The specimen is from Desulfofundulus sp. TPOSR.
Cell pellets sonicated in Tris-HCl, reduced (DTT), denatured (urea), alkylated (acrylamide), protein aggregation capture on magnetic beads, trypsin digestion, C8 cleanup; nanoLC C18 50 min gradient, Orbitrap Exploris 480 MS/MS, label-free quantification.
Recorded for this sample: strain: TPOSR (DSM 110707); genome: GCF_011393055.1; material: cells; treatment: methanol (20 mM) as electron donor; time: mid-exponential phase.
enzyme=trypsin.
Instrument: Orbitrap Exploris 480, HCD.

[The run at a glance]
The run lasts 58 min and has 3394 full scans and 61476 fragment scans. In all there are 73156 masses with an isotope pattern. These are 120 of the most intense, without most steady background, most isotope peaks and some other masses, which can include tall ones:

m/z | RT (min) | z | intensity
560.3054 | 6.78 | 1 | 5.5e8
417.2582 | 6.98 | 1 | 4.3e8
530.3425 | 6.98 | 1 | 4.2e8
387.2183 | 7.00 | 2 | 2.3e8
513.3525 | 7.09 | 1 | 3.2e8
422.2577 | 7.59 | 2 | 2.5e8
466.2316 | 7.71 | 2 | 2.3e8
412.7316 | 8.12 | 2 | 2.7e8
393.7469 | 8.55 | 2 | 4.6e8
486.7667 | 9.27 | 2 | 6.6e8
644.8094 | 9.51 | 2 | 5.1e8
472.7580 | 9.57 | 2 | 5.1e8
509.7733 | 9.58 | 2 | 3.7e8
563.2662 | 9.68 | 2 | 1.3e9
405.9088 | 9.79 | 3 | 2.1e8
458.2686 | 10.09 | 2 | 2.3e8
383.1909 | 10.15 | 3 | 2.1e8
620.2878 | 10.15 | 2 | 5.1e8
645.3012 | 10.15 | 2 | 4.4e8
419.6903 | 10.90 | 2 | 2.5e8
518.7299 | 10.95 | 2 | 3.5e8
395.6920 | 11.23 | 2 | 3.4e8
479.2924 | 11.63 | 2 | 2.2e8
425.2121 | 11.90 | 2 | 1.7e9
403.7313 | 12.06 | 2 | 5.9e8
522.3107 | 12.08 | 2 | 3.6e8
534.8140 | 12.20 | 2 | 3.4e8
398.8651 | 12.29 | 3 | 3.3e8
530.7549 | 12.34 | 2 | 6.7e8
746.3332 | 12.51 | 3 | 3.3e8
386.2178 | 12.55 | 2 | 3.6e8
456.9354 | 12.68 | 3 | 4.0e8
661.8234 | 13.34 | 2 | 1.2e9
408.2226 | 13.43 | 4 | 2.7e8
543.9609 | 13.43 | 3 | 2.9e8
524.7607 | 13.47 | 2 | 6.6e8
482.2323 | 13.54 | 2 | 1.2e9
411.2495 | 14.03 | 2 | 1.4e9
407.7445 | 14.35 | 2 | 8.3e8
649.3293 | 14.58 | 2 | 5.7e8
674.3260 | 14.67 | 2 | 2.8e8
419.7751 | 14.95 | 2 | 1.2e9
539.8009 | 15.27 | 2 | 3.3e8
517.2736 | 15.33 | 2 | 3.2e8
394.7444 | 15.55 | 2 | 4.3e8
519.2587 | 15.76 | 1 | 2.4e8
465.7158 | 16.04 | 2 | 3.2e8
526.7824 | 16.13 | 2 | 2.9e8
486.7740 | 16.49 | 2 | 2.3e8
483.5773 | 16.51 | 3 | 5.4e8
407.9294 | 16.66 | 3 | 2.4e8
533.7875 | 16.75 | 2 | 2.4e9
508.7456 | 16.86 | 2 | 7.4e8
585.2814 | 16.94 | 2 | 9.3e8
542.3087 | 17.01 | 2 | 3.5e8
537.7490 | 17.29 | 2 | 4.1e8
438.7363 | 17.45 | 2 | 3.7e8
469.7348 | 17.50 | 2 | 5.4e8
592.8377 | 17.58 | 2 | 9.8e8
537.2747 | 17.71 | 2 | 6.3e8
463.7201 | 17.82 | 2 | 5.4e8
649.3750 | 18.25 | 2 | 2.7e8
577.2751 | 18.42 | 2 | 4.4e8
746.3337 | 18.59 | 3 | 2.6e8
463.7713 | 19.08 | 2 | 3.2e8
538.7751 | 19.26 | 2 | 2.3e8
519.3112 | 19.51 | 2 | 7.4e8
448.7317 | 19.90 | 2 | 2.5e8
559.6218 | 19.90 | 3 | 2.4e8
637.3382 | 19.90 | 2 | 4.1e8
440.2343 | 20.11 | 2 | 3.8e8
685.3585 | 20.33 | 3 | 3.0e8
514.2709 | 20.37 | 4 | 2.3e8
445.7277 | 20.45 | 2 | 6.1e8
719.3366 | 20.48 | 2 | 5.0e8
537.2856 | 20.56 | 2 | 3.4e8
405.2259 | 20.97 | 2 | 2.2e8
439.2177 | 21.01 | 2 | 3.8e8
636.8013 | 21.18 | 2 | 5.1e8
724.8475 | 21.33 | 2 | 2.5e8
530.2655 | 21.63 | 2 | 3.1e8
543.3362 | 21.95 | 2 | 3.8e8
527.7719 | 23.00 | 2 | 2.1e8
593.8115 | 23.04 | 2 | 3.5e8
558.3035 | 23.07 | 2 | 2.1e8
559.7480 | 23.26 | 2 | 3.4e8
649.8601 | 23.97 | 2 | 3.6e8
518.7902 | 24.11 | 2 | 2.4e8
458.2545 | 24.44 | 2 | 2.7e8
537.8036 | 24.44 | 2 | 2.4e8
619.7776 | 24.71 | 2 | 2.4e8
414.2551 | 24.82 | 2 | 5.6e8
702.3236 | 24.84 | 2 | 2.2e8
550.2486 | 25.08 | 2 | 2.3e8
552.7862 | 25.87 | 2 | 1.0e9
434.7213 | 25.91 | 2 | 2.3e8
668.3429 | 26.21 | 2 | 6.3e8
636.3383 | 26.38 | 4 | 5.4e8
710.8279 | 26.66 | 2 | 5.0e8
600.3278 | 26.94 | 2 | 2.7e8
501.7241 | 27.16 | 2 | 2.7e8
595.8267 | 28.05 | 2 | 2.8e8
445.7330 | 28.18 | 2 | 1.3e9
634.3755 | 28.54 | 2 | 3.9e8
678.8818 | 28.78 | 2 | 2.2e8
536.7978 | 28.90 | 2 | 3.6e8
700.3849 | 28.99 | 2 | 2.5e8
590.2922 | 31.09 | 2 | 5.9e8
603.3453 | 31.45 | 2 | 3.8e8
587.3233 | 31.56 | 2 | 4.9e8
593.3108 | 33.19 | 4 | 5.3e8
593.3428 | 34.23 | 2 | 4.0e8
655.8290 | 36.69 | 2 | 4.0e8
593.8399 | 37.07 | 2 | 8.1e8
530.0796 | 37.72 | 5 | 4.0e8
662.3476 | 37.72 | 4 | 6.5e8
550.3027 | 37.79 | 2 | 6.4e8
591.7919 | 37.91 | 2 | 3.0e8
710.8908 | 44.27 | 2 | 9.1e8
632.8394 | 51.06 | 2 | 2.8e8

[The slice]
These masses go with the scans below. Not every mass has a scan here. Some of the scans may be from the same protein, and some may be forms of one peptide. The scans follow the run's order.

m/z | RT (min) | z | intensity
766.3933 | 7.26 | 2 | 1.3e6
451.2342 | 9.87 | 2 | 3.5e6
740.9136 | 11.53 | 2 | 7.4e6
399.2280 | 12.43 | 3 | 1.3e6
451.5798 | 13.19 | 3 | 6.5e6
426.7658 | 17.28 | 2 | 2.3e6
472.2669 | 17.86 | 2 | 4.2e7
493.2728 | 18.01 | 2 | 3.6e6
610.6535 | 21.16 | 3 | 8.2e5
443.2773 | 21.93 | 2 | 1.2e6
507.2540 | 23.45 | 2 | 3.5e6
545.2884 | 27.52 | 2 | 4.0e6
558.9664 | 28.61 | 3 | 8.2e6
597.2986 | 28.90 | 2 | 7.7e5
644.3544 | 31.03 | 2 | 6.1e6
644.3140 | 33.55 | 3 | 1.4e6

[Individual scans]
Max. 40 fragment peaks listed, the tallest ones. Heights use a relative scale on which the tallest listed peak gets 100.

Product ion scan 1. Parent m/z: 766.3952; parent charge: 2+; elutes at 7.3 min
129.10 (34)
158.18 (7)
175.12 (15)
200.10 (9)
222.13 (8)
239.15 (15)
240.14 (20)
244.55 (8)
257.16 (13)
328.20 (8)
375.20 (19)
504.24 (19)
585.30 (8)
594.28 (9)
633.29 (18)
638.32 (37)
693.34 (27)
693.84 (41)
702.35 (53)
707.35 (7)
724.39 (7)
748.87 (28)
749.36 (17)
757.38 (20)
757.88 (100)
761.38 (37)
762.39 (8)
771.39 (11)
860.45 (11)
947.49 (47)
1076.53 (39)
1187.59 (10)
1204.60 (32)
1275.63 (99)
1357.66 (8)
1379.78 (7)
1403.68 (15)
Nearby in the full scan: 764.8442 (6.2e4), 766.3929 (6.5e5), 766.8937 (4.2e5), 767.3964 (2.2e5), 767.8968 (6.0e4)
Call: KQAQESVKEEAER (0.99)
From: Small ribosomal subunit protein uS2 (rpsB, A0A6N7IQY3, Desulfofundulus thermobenzoicus)
Marked peaks: 757.88 -> parent-17^2, 1275.63 -> y11, 702.35 -> y12^2, 947.49 -> y8, 693.84 -> y12-17^2, 1076.53 -> y9, 638.32 -> y11^2, 761.38 -> y6, 1204.60 -> y10, 693.34 -> y12-18^2, 757.38 -> parent-18^2, 240.14 -> b2-17, 504.24 -> y4, 375.20 -> y3, 633.29 -> y5, 239.15 -> b2-18, 1403.68 -> y12, 175.12 -> y1, 257.16 -> b2, 860.45 -> y7, 771.39 -> b7, 1187.59 -> y10-17, 200.10 -> internal QA, 594.28 -> y10-17^2, 328.20 -> b3, 585.30 -> b5, 1357.66 -> b12

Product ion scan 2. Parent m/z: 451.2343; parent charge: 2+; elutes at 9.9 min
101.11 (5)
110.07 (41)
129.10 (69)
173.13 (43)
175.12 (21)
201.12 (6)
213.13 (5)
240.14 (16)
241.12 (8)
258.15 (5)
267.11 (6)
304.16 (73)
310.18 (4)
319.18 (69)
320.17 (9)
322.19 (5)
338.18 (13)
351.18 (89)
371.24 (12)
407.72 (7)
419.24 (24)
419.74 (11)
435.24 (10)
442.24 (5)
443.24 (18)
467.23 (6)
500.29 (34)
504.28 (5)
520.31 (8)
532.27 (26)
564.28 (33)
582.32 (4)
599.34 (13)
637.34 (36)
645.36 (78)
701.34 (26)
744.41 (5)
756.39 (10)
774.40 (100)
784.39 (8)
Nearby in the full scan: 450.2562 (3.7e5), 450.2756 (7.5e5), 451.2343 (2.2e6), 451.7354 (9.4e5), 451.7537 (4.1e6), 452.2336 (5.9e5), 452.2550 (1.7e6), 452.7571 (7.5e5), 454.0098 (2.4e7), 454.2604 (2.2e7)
Call: TVHPEYR (0.95)
From: Probable glycine dehydrogenase (decarboxylating) subunit 1 (gcvPA, A0A1M6KWU7, Desulfofundulus thermosubterraneus)
Marked peaks: 351.18 -> y5^2, 173.13 -> a2, 110.07 -> Imm-H, 564.28 -> b5, 701.34 -> y5, 175.12 -> y1, 338.18 -> b3, 435.24 -> b4, 320.17 -> b3-18, 201.12 -> b2, 467.23 -> y3

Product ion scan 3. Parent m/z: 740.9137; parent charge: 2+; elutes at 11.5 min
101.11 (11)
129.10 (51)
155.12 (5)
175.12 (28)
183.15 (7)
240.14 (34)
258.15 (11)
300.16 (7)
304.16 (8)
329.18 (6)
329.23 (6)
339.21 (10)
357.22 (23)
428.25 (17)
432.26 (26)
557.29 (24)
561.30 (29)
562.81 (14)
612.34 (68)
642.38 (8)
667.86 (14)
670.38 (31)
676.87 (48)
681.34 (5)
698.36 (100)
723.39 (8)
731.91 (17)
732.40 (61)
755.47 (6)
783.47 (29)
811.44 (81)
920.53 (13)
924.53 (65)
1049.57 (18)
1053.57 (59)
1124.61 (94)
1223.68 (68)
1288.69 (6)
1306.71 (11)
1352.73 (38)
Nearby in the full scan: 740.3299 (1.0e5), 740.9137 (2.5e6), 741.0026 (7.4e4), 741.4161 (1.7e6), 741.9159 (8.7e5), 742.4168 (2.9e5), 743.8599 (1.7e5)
Call: KEVAELLHEKER (0.99)
From: Small ribosomal subunit protein uS2 (rpsB, A0A6N7IQY3, Desulfofundulus thermobenzoicus)
Marked peaks: 698.36 -> y5, 1124.61 -> y9, 811.44 -> y6, 612.34 -> y10^2, 1223.68 -> y10, 924.53 -> y7, 732.40 -> parent-17^2, 1053.57 -> y8, 676.87 -> y11^2, 1352.73 -> y11, 240.14 -> b2-18, 670.38 -> b6, 561.30 -> y4, 783.47 -> b7, 175.12 -> y1, 432.26 -> y3, 557.29 -> b5, 357.22 -> b3, 1049.57 -> b9, 428.25 -> b4, 731.91 -> parent-18^2, 667.86 -> y11-18^2, 562.81 -> y9^2, 920.53 -> b8, 258.15 -> b2, 1306.71 -> b11, 101.11 -> a1, 339.21 -> b3-18, 304.16 -> y2, 642.38 -> a6, 300.16 -> internal EVA, 1288.69 -> b11-18, 755.47 -> a7, 681.34 -> y5-17

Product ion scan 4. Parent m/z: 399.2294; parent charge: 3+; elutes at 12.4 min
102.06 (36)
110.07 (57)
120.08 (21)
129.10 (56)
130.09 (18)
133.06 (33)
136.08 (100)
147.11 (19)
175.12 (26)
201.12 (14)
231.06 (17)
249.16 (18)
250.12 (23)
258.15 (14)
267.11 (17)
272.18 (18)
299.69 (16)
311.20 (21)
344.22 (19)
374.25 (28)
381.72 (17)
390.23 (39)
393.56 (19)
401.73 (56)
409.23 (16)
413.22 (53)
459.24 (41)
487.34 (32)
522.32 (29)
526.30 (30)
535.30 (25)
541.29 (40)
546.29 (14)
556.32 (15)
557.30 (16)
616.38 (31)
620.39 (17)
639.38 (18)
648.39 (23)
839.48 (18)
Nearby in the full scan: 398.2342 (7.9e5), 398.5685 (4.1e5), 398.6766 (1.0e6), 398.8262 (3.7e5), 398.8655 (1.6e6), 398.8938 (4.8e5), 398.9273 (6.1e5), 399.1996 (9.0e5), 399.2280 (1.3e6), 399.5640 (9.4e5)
Compared with scan 3, the neutral mass is about 285.15 Da lighter. The peaks in common include that scan's b2 and b5. Moved by the same mass: scan 3's y3 to 147.11 (y1 here), y5 to 413.22 (y3 here), y6 to 526.30 (y4 here), y7 to 639.38 (y5 here), y9 to 839.48 (y7 here).
Call: KEVAELLHEK (0.99)
From: Small ribosomal subunit protein uS2 (rpsB, A0A6N7IQY3, Desulfofundulus thermobenzoicus)
Marked peaks: 110.07 -> Imm-H, 129.10 -> y1-18, 413.22 -> y3, 102.06 -> Imm-E, 526.30 -> y4, 147.11 -> y1, 393.56 -> parent-17^3, 839.48 -> y7, 639.38 -> y5, 130.09 -> y1-17, 557.30 -> b5, 258.15 -> b2

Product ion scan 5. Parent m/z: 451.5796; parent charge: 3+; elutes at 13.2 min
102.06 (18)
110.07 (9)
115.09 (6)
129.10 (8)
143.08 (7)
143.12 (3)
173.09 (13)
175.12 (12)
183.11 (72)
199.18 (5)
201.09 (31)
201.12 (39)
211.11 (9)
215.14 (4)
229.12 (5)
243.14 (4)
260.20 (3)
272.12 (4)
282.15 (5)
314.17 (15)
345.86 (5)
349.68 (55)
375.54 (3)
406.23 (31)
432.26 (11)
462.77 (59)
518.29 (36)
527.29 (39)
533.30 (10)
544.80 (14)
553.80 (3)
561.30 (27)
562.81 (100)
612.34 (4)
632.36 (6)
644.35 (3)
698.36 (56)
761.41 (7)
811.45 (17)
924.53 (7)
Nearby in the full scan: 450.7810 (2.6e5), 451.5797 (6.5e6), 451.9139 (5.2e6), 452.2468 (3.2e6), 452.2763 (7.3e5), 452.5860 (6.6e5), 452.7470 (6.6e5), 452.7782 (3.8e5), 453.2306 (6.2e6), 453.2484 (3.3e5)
Compared with scan 3, this peptide measures about 128.10 Da lighter. Shared peaks include that scan's y1, y3, y4, y5, y6, y7, y9^2 and y10^2. Moved by the same mass: that scan's b3 to 229.12 (b2 here).
Call: EVAELLHEKER (0.99)
From: Small ribosomal subunit protein uS2 (rpsB, A0A6N7IQY3, Desulfofundulus thermobenzoicus)
Marked peaks: 562.81 -> y9^2, 462.77 -> y7^2, 698.36 -> y5, 349.68 -> y5^2, 201.12 -> a2, 527.29 -> y8^2, 518.29 -> y8-18^2, 201.09 -> internal AE, 406.23 -> y6^2, 561.30 -> y4, 102.06 -> a1, 811.45 -> y6, 314.17 -> internal AEL, 173.09 -> internal AE-28, 175.12 -> y1, 432.26 -> y3, 110.07 -> Imm-H, 211.11 -> b2-18, 924.53 -> y7, 282.15 -> b3-18, 229.12 -> b2, 215.14 -> internal EL-28, 243.14 -> internal EL, 612.34 -> y10^2, 553.80 -> y9-18^2, 375.54 -> y9^3

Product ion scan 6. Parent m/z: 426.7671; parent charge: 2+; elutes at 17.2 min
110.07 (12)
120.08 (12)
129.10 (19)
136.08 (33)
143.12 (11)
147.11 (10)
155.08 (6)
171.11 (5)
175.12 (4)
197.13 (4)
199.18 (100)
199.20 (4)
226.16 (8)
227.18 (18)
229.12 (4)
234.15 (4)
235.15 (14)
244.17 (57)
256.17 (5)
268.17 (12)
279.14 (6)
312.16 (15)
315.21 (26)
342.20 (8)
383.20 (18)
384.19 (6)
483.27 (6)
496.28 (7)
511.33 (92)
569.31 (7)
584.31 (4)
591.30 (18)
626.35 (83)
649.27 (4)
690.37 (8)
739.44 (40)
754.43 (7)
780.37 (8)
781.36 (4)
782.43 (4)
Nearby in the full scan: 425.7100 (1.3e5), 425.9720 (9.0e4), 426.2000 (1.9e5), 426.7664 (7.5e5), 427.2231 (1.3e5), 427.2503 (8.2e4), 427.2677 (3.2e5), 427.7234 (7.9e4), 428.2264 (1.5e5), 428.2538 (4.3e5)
Call: IIDPVAPK (0.99)
From: Selenocysteine-specific elongation factor (SAMN02745219_02517, A0A1M6J5V9, Desulfofundulus thermosubterraneus)
Marked peaks: 199.18 -> a2, 511.33 -> y5, 626.35 -> y6, 244.17 -> y2, 739.44 -> y7, 315.21 -> y3, 129.10 -> y1-18, 383.20 -> internal DPVA, 227.18 -> b2, 312.16 -> internal DPV, 268.17 -> internal PVA, 143.12 -> internal VA-28, 147.11 -> y1, 226.16 -> y2-18, 342.20 -> b3, 171.11 -> internal VA, 256.17 -> y5^2, 197.13 -> internal PV, 229.12 -> internal ID

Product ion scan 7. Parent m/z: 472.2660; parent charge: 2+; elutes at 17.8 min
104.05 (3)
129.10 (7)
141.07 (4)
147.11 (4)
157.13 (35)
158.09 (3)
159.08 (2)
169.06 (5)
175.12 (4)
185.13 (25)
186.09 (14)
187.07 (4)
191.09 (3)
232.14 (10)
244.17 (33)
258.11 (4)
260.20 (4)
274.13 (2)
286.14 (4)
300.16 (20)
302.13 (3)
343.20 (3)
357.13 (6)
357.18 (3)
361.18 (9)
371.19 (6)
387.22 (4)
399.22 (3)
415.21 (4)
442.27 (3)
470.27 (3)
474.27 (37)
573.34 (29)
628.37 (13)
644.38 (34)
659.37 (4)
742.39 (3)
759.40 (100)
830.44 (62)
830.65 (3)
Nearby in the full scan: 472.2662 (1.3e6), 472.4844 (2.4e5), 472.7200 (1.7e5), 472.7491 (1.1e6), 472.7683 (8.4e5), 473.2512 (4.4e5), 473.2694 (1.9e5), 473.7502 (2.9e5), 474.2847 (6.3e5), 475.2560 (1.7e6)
Call: IADAVLEGR (0.99)
From: Small ribosomal subunit protein uS2 (rpsB, A0A6N7IQY3, Desulfofundulus thermobenzoicus)
Marked peaks: 759.40 -> y7, 830.44 -> y8, 474.27 -> y4, 157.13 -> a2, 644.38 -> y6, 573.34 -> y5, 185.13 -> b2, 300.16 -> b3, 232.14 -> y2, 361.18 -> y3, 371.19 -> b4, 258.11 -> internal ADA, 175.12 -> y1, 187.07 -> internal AD, 286.14 -> internal DAV, 158.09 -> y1-17, 470.27 -> b5, 357.18 -> internal ADAV, 442.27 -> a5, 343.20 -> a4, 399.22 -> internal DAVL, 159.08 -> internal AD-28

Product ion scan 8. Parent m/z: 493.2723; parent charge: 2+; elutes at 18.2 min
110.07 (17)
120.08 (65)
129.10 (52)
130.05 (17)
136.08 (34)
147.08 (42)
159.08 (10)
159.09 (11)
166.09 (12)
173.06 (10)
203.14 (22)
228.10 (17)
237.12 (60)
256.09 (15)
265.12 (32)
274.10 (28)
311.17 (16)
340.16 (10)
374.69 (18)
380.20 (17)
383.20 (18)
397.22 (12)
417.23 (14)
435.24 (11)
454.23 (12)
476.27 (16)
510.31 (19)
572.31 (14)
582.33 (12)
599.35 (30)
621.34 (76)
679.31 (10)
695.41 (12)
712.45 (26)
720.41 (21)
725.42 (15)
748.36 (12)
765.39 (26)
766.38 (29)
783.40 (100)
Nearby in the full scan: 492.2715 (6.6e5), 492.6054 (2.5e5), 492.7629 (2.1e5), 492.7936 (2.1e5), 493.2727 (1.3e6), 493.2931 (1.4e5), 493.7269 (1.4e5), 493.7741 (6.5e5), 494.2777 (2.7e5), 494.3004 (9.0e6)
Call: DGTLKGPNLA (0.99)
From: 1-(5-phosphoribosyl)-5-[(5-phosphoribosylamino)methylideneamino] imidazole-4-carboxamide isomerase (hisA, A0A1M6IUJ5, Desulfofundulus thermosubterraneus)
Marked peaks: 783.40 -> b8, 599.35 -> y6, 766.38 -> b8-17, 274.10 -> b3, 765.39 -> b8-18, 203.14 -> y2, 383.20 -> b8-18^2, 256.09 -> b3-18, 572.31 -> b6, 454.23 -> y5-17, 582.33 -> y6-17, 695.41 -> y7-17, 397.22 -> internal KGPN, 173.06 -> b2

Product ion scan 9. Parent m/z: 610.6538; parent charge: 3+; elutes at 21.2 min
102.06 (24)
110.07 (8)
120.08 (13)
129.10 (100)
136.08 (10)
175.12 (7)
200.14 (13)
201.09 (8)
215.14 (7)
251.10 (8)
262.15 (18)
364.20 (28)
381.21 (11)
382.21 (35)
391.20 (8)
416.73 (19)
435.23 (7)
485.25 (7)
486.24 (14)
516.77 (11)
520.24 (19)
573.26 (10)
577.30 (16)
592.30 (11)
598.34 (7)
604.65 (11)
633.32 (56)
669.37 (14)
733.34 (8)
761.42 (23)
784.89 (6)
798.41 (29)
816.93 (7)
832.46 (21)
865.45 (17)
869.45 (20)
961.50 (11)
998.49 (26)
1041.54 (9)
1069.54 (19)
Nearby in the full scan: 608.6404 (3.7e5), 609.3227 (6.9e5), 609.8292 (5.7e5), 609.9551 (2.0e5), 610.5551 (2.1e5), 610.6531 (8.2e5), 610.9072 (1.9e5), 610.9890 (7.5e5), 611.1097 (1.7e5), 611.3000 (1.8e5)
Call: ARQELAEAEAKLEESR (0.99)
From: Peptidase family M23 (SAMN02745219_00569, A0A1M6C278, Desulfofundulus thermosubterraneus)
Marked peaks: 633.32 -> y5, 798.41 -> b7, 998.49 -> b9, 102.06 -> Imm-E, 761.42 -> y6, 832.46 -> y7, 869.45 -> b8, 520.24 -> y4, 1069.54 -> b10, 416.73 -> y7^2, 262.15 -> y2, 669.37 -> b6, 200.14 -> internal AK, 604.65 -> parent-18^3, 516.77 -> y9^2, 381.21 -> y6^2, 961.50 -> y8, 1041.54 -> a10, 391.20 -> y3, 201.09 -> internal AE, 598.34 -> b5, 485.25 -> b4, 175.12 -> y1, 435.23 -> b8^2

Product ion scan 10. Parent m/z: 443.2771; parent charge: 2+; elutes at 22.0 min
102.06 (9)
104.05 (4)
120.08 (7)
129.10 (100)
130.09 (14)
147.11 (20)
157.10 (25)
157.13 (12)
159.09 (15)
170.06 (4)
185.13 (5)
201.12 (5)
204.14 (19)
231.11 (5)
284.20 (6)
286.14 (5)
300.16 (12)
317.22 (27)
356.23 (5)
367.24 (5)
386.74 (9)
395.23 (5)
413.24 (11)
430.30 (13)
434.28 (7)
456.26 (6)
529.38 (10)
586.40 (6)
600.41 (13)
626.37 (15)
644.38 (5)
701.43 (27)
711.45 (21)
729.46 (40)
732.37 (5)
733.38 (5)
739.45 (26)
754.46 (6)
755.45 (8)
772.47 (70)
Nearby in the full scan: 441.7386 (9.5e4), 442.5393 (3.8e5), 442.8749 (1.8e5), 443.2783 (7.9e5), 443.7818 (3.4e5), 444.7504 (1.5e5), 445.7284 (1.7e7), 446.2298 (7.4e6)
Call: GVEAVIIGK (0.99)
From: 1-(5-phosphoribosyl)-5-[(5-phosphoribosylamino)methylideneamino] imidazole-4-carboxamide isomerase (hisA, A0A1M6IUJ5, Desulfofundulus thermosubterraneus)
Marked peaks: 129.10 -> a2, 729.46 -> y7, 317.22 -> y3, 739.45 -> b8, 157.10 -> b2, 711.45 -> y7-18, 147.11 -> y1, 204.14 -> y2, 130.09 -> y1-17, 600.41 -> y6, 430.30 -> y4, 300.16 -> internal VEA, 413.24 -> internal EAVI, 529.38 -> y5, 102.06 -> Imm-E, 434.28 -> parent-18^2, 284.20 -> internal AVI, 286.14 -> b3, 356.23 -> y7-18^2

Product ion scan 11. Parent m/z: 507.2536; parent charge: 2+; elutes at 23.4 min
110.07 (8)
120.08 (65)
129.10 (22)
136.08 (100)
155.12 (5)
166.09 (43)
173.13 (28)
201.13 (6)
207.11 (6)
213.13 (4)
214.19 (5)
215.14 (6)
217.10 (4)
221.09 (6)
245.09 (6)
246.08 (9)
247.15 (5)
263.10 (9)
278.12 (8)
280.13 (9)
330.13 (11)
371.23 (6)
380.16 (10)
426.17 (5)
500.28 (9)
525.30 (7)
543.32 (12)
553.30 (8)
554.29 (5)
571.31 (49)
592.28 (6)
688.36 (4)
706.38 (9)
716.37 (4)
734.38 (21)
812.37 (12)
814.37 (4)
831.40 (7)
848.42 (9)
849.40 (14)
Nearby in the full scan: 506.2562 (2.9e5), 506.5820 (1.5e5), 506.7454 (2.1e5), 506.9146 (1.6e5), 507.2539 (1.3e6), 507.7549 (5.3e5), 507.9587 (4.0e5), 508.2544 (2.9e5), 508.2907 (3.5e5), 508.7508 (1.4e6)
Call: KIEEAYNF (0.99)
From: a variant or close relative of Small ribosomal subunit protein uS2 (rpsB, A0A6N7IQY3, Desulfofundulus thermobenzoicus)
Marked peaks: 136.08 -> Imm-Y, 120.08 -> Imm-F, 571.31 -> b5, 166.09 -> y1, 734.38 -> b6, 543.32 -> a5, 330.13 -> internal EEA, 848.42 -> b7, 263.10 -> y2-17, 500.28 -> b4, 706.38 -> a6, 280.13 -> y2, 553.30 -> b5-18, 278.12 -> internal YN, 831.40 -> b7-17, 371.23 -> b3, 426.17 -> y3-17, 554.29 -> b5-17, 214.19 -> a2, 716.37 -> b6-18

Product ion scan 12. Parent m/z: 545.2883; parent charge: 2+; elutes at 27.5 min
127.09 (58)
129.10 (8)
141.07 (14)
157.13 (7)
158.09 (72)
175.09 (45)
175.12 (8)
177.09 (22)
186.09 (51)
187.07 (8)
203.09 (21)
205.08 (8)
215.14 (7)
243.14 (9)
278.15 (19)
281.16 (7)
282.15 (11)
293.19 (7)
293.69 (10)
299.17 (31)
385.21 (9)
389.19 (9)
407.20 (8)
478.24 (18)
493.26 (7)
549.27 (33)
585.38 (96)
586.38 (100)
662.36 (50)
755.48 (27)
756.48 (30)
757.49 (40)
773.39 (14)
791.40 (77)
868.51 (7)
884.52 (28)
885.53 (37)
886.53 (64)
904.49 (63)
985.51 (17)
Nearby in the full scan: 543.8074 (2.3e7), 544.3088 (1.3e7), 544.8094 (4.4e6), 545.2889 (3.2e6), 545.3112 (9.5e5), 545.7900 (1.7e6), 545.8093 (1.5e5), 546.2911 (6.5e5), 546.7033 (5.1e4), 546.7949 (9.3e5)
Call: NALELAAEMK (0.99)
From: 1-(5-phosphoribosyl)-5-[(5-phosphoribosylamino)methylideneamino] imidazole-4-carboxamide isomerase (hisA, A0A1M6IUJ5, Desulfofundulus thermosubterraneus)
Marked peaks: 791.40 -> y7, 158.09 -> a2, 904.49 -> y8, 186.09 -> b2, 662.36 -> y6, 549.27 -> y5, 299.17 -> b3, 278.15 -> y2, 478.24 -> y4, 773.39 -> y7-18, 282.15 -> b3-17, 385.21 -> internal ELAA, 243.14 -> internal LE, 389.19 -> y3-18, 129.10 -> y1-18, 407.20 -> y3, 215.14 -> internal LE-28, 281.16 -> b3-18

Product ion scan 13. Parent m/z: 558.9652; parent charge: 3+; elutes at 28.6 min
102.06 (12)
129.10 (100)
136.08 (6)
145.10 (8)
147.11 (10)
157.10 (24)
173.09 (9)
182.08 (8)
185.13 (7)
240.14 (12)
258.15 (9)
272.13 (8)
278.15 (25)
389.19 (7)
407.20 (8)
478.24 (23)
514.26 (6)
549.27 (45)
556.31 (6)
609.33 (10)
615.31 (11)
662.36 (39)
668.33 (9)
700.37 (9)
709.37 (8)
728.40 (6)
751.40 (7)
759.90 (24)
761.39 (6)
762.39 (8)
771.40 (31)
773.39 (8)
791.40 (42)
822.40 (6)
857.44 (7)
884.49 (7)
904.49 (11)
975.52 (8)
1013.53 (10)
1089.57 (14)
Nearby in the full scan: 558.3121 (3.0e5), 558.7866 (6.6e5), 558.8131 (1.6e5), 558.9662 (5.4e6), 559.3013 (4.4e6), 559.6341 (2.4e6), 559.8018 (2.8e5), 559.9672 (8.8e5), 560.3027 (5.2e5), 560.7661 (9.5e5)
Against scan 12, this peptide measures about 585.31 Da heavier. The peaks in common include scan 12's y2, y3, y4, y5, y6, y7 and y8. Moved by the same mass: that scan's b2 to 771.40 (b8 here), b3 to 884.49 (b9 here).
Call: GVTAEKNALELAAEMK (0.99)
From: 1-(5-phosphoribosyl)-5-[(5-phosphoribosylamino)methylideneamino] imidazole-4-carboxamide isomerase (hisA, A0A1M6IUJ5, Desulfofundulus thermosubterraneus)
Marked peaks: 129.10 -> a2, 549.27 -> y5, 791.40 -> y7, 662.36 -> y6, 771.40 -> b8, 278.15 -> y2, 759.90 -> y14^2, 157.10 -> b2, 478.24 -> y4, 1089.57 -> y10, 102.06 -> Imm-E, 240.14 -> b3-18, 904.49 -> y8, 147.11 -> y1, 609.33 -> y11^2, 1013.53 -> b10, 700.37 -> b7, 173.09 -> internal TA, 258.15 -> b3, 407.20 -> y3, 272.13 -> internal AAE, 709.37 -> y13^2, 975.52 -> y9, 773.39 -> y7-18, 145.10 -> internal TA-28, 389.19 -> y3-18, 185.13 -> internal AL, 884.49 -> b9

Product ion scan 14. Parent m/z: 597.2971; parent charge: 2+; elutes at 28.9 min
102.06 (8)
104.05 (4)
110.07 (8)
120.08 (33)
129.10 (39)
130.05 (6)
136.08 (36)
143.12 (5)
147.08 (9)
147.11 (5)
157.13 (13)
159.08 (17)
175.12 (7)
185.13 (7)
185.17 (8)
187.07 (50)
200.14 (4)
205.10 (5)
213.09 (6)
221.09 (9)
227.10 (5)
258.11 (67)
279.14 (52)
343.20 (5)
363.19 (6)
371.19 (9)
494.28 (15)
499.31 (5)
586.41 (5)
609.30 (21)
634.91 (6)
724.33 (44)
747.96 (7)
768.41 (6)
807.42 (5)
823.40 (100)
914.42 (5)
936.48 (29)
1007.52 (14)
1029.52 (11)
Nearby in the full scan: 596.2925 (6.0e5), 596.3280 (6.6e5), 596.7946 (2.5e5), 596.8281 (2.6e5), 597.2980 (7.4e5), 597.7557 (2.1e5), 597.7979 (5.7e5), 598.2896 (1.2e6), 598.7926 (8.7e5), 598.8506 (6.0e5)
Call: DAAIVDDFTAR (0.99)
From: Peptidase family M23 (SAMN02745219_00569, A0A1M6C278, Desulfofundulus thermosubterraneus)
Marked peaks: 823.40 -> y7, 258.11 -> b3, 187.07 -> b2, 724.33 -> y6, 120.08 -> Imm-F, 936.48 -> y8, 609.30 -> y5, 159.08 -> a2, 494.28 -> y4, 1007.52 -> y9, 157.13 -> internal AI-28, 371.19 -> b4, 175.12 -> y1, 185.13 -> internal AI, 343.20 -> a4

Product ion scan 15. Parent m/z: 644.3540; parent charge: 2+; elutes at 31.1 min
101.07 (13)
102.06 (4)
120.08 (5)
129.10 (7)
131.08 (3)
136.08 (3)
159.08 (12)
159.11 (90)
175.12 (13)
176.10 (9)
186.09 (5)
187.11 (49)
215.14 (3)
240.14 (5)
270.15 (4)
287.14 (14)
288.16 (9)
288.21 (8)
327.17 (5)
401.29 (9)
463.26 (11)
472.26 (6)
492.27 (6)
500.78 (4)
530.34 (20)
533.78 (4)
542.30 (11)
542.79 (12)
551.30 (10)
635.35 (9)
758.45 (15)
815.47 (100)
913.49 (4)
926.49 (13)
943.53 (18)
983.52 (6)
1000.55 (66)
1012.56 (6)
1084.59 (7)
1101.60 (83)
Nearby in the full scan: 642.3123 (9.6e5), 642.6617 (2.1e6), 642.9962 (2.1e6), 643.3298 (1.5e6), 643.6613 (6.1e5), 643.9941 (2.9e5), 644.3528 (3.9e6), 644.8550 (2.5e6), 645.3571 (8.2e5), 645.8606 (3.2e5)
Call: SVTGQGLDELLR (0.99)
From: Selenocysteine-specific elongation factor (SAMN02745219_02517, A0A1M6J5V9, Desulfofundulus thermosubterraneus)
Marked peaks: 815.47 -> y7, 159.11 -> a2, 1101.60 -> y10, 1000.55 -> y9, 187.11 -> b2, 530.34 -> y4, 943.53 -> y8, 758.45 -> y6, 287.14 -> internal TGQ, 101.07 -> Imm-Q, 175.12 -> y1, 926.49 -> y8-17, 159.08 -> internal TG, 542.79 -> y10-17^2, 463.26 -> y8-18^2, 542.30 -> y10-18^2, 551.30 -> y10^2, 288.16 -> b3, 635.35 -> parent-18^2, 401.29 -> y3, 288.21 -> y2, 472.26 -> y8^2, 492.27 -> y9-17^2, 983.52 -> y9-17, 186.09 -> internal GQ, 327.17 -> b4-18, 500.78 -> y9^2, 270.15 -> b3-18, 102.06 -> Imm-E, 131.08 -> internal TG-28

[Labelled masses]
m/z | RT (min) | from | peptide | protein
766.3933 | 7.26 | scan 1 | KQAQESVKEEAER | rpsB
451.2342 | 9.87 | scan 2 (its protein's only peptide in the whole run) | TVHPEYR | gcvPA (rests on one peptide)
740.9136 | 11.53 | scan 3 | KEVAELLHEKER | rpsB
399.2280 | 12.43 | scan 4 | KEVAELLHEK | rpsB
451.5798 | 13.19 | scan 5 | EVAELLHEKER | rpsB
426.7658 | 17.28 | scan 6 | IIDPVAPK | Selenocysteine-specific elongation factor (A0A1M6J5V9)
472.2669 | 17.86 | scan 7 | IADAVLEGR | rpsB
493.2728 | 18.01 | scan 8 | DGTLKGPNLA | hisA
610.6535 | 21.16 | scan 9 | ARQELAEAEAKLEESR | Peptidase family M23 (A0A1M6C278)
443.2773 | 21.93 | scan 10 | GVEAVIIGK | hisA
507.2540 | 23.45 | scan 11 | KIEEAYNF | a variant or close relative of rpsB
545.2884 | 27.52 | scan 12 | NALELAAEMK | hisA
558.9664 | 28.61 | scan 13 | GVTAEKNALELAAEMK | hisA
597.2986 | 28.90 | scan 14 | DAAIVDDFTAR | Peptidase family M23 (A0A1M6C278)
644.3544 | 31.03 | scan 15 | SVTGQGLDELLR | Selenocysteine-specific elongation factor (A0A1M6J5V9)
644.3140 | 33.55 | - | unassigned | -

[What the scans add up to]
- Scans 1, 3, 4, 5, 7 and 11: 6 peptides of Small ribosomal subunit protein uS2 (rpsB, A0A6N7IQY3, Desulfofundulus thermobenzoicus) or of its close relatives.
- Scans 6 and 15: 2 peptides of Selenocysteine-specific elongation factor (SAMN02745219_02517, A0A1M6J5V9, Desulfofundulus thermosubterraneus). These scans cover residues 151-162 and 352-359 of its 642 residues.
- Scans 8, 10, 12 and 13: 4 peptides of 1-(5-phosphoribosyl)-5-[(5-phosphoribosylamino)methylideneamino] imidazole-4-carboxamide isomerase (hisA, A0A1M6IUJ5, Desulfofundulus thermosubterraneus). These scans cover residues 141-156, 171-180 and 215-223 of its 248 residues.
- Scans 9 and 14: 2 peptides of Peptidase family M23 (SAMN02745219_00569, A0A1M6C278, Desulfofundulus thermosubterraneus). These scans cover residues 93-108 and 153-163 of its 377 residues.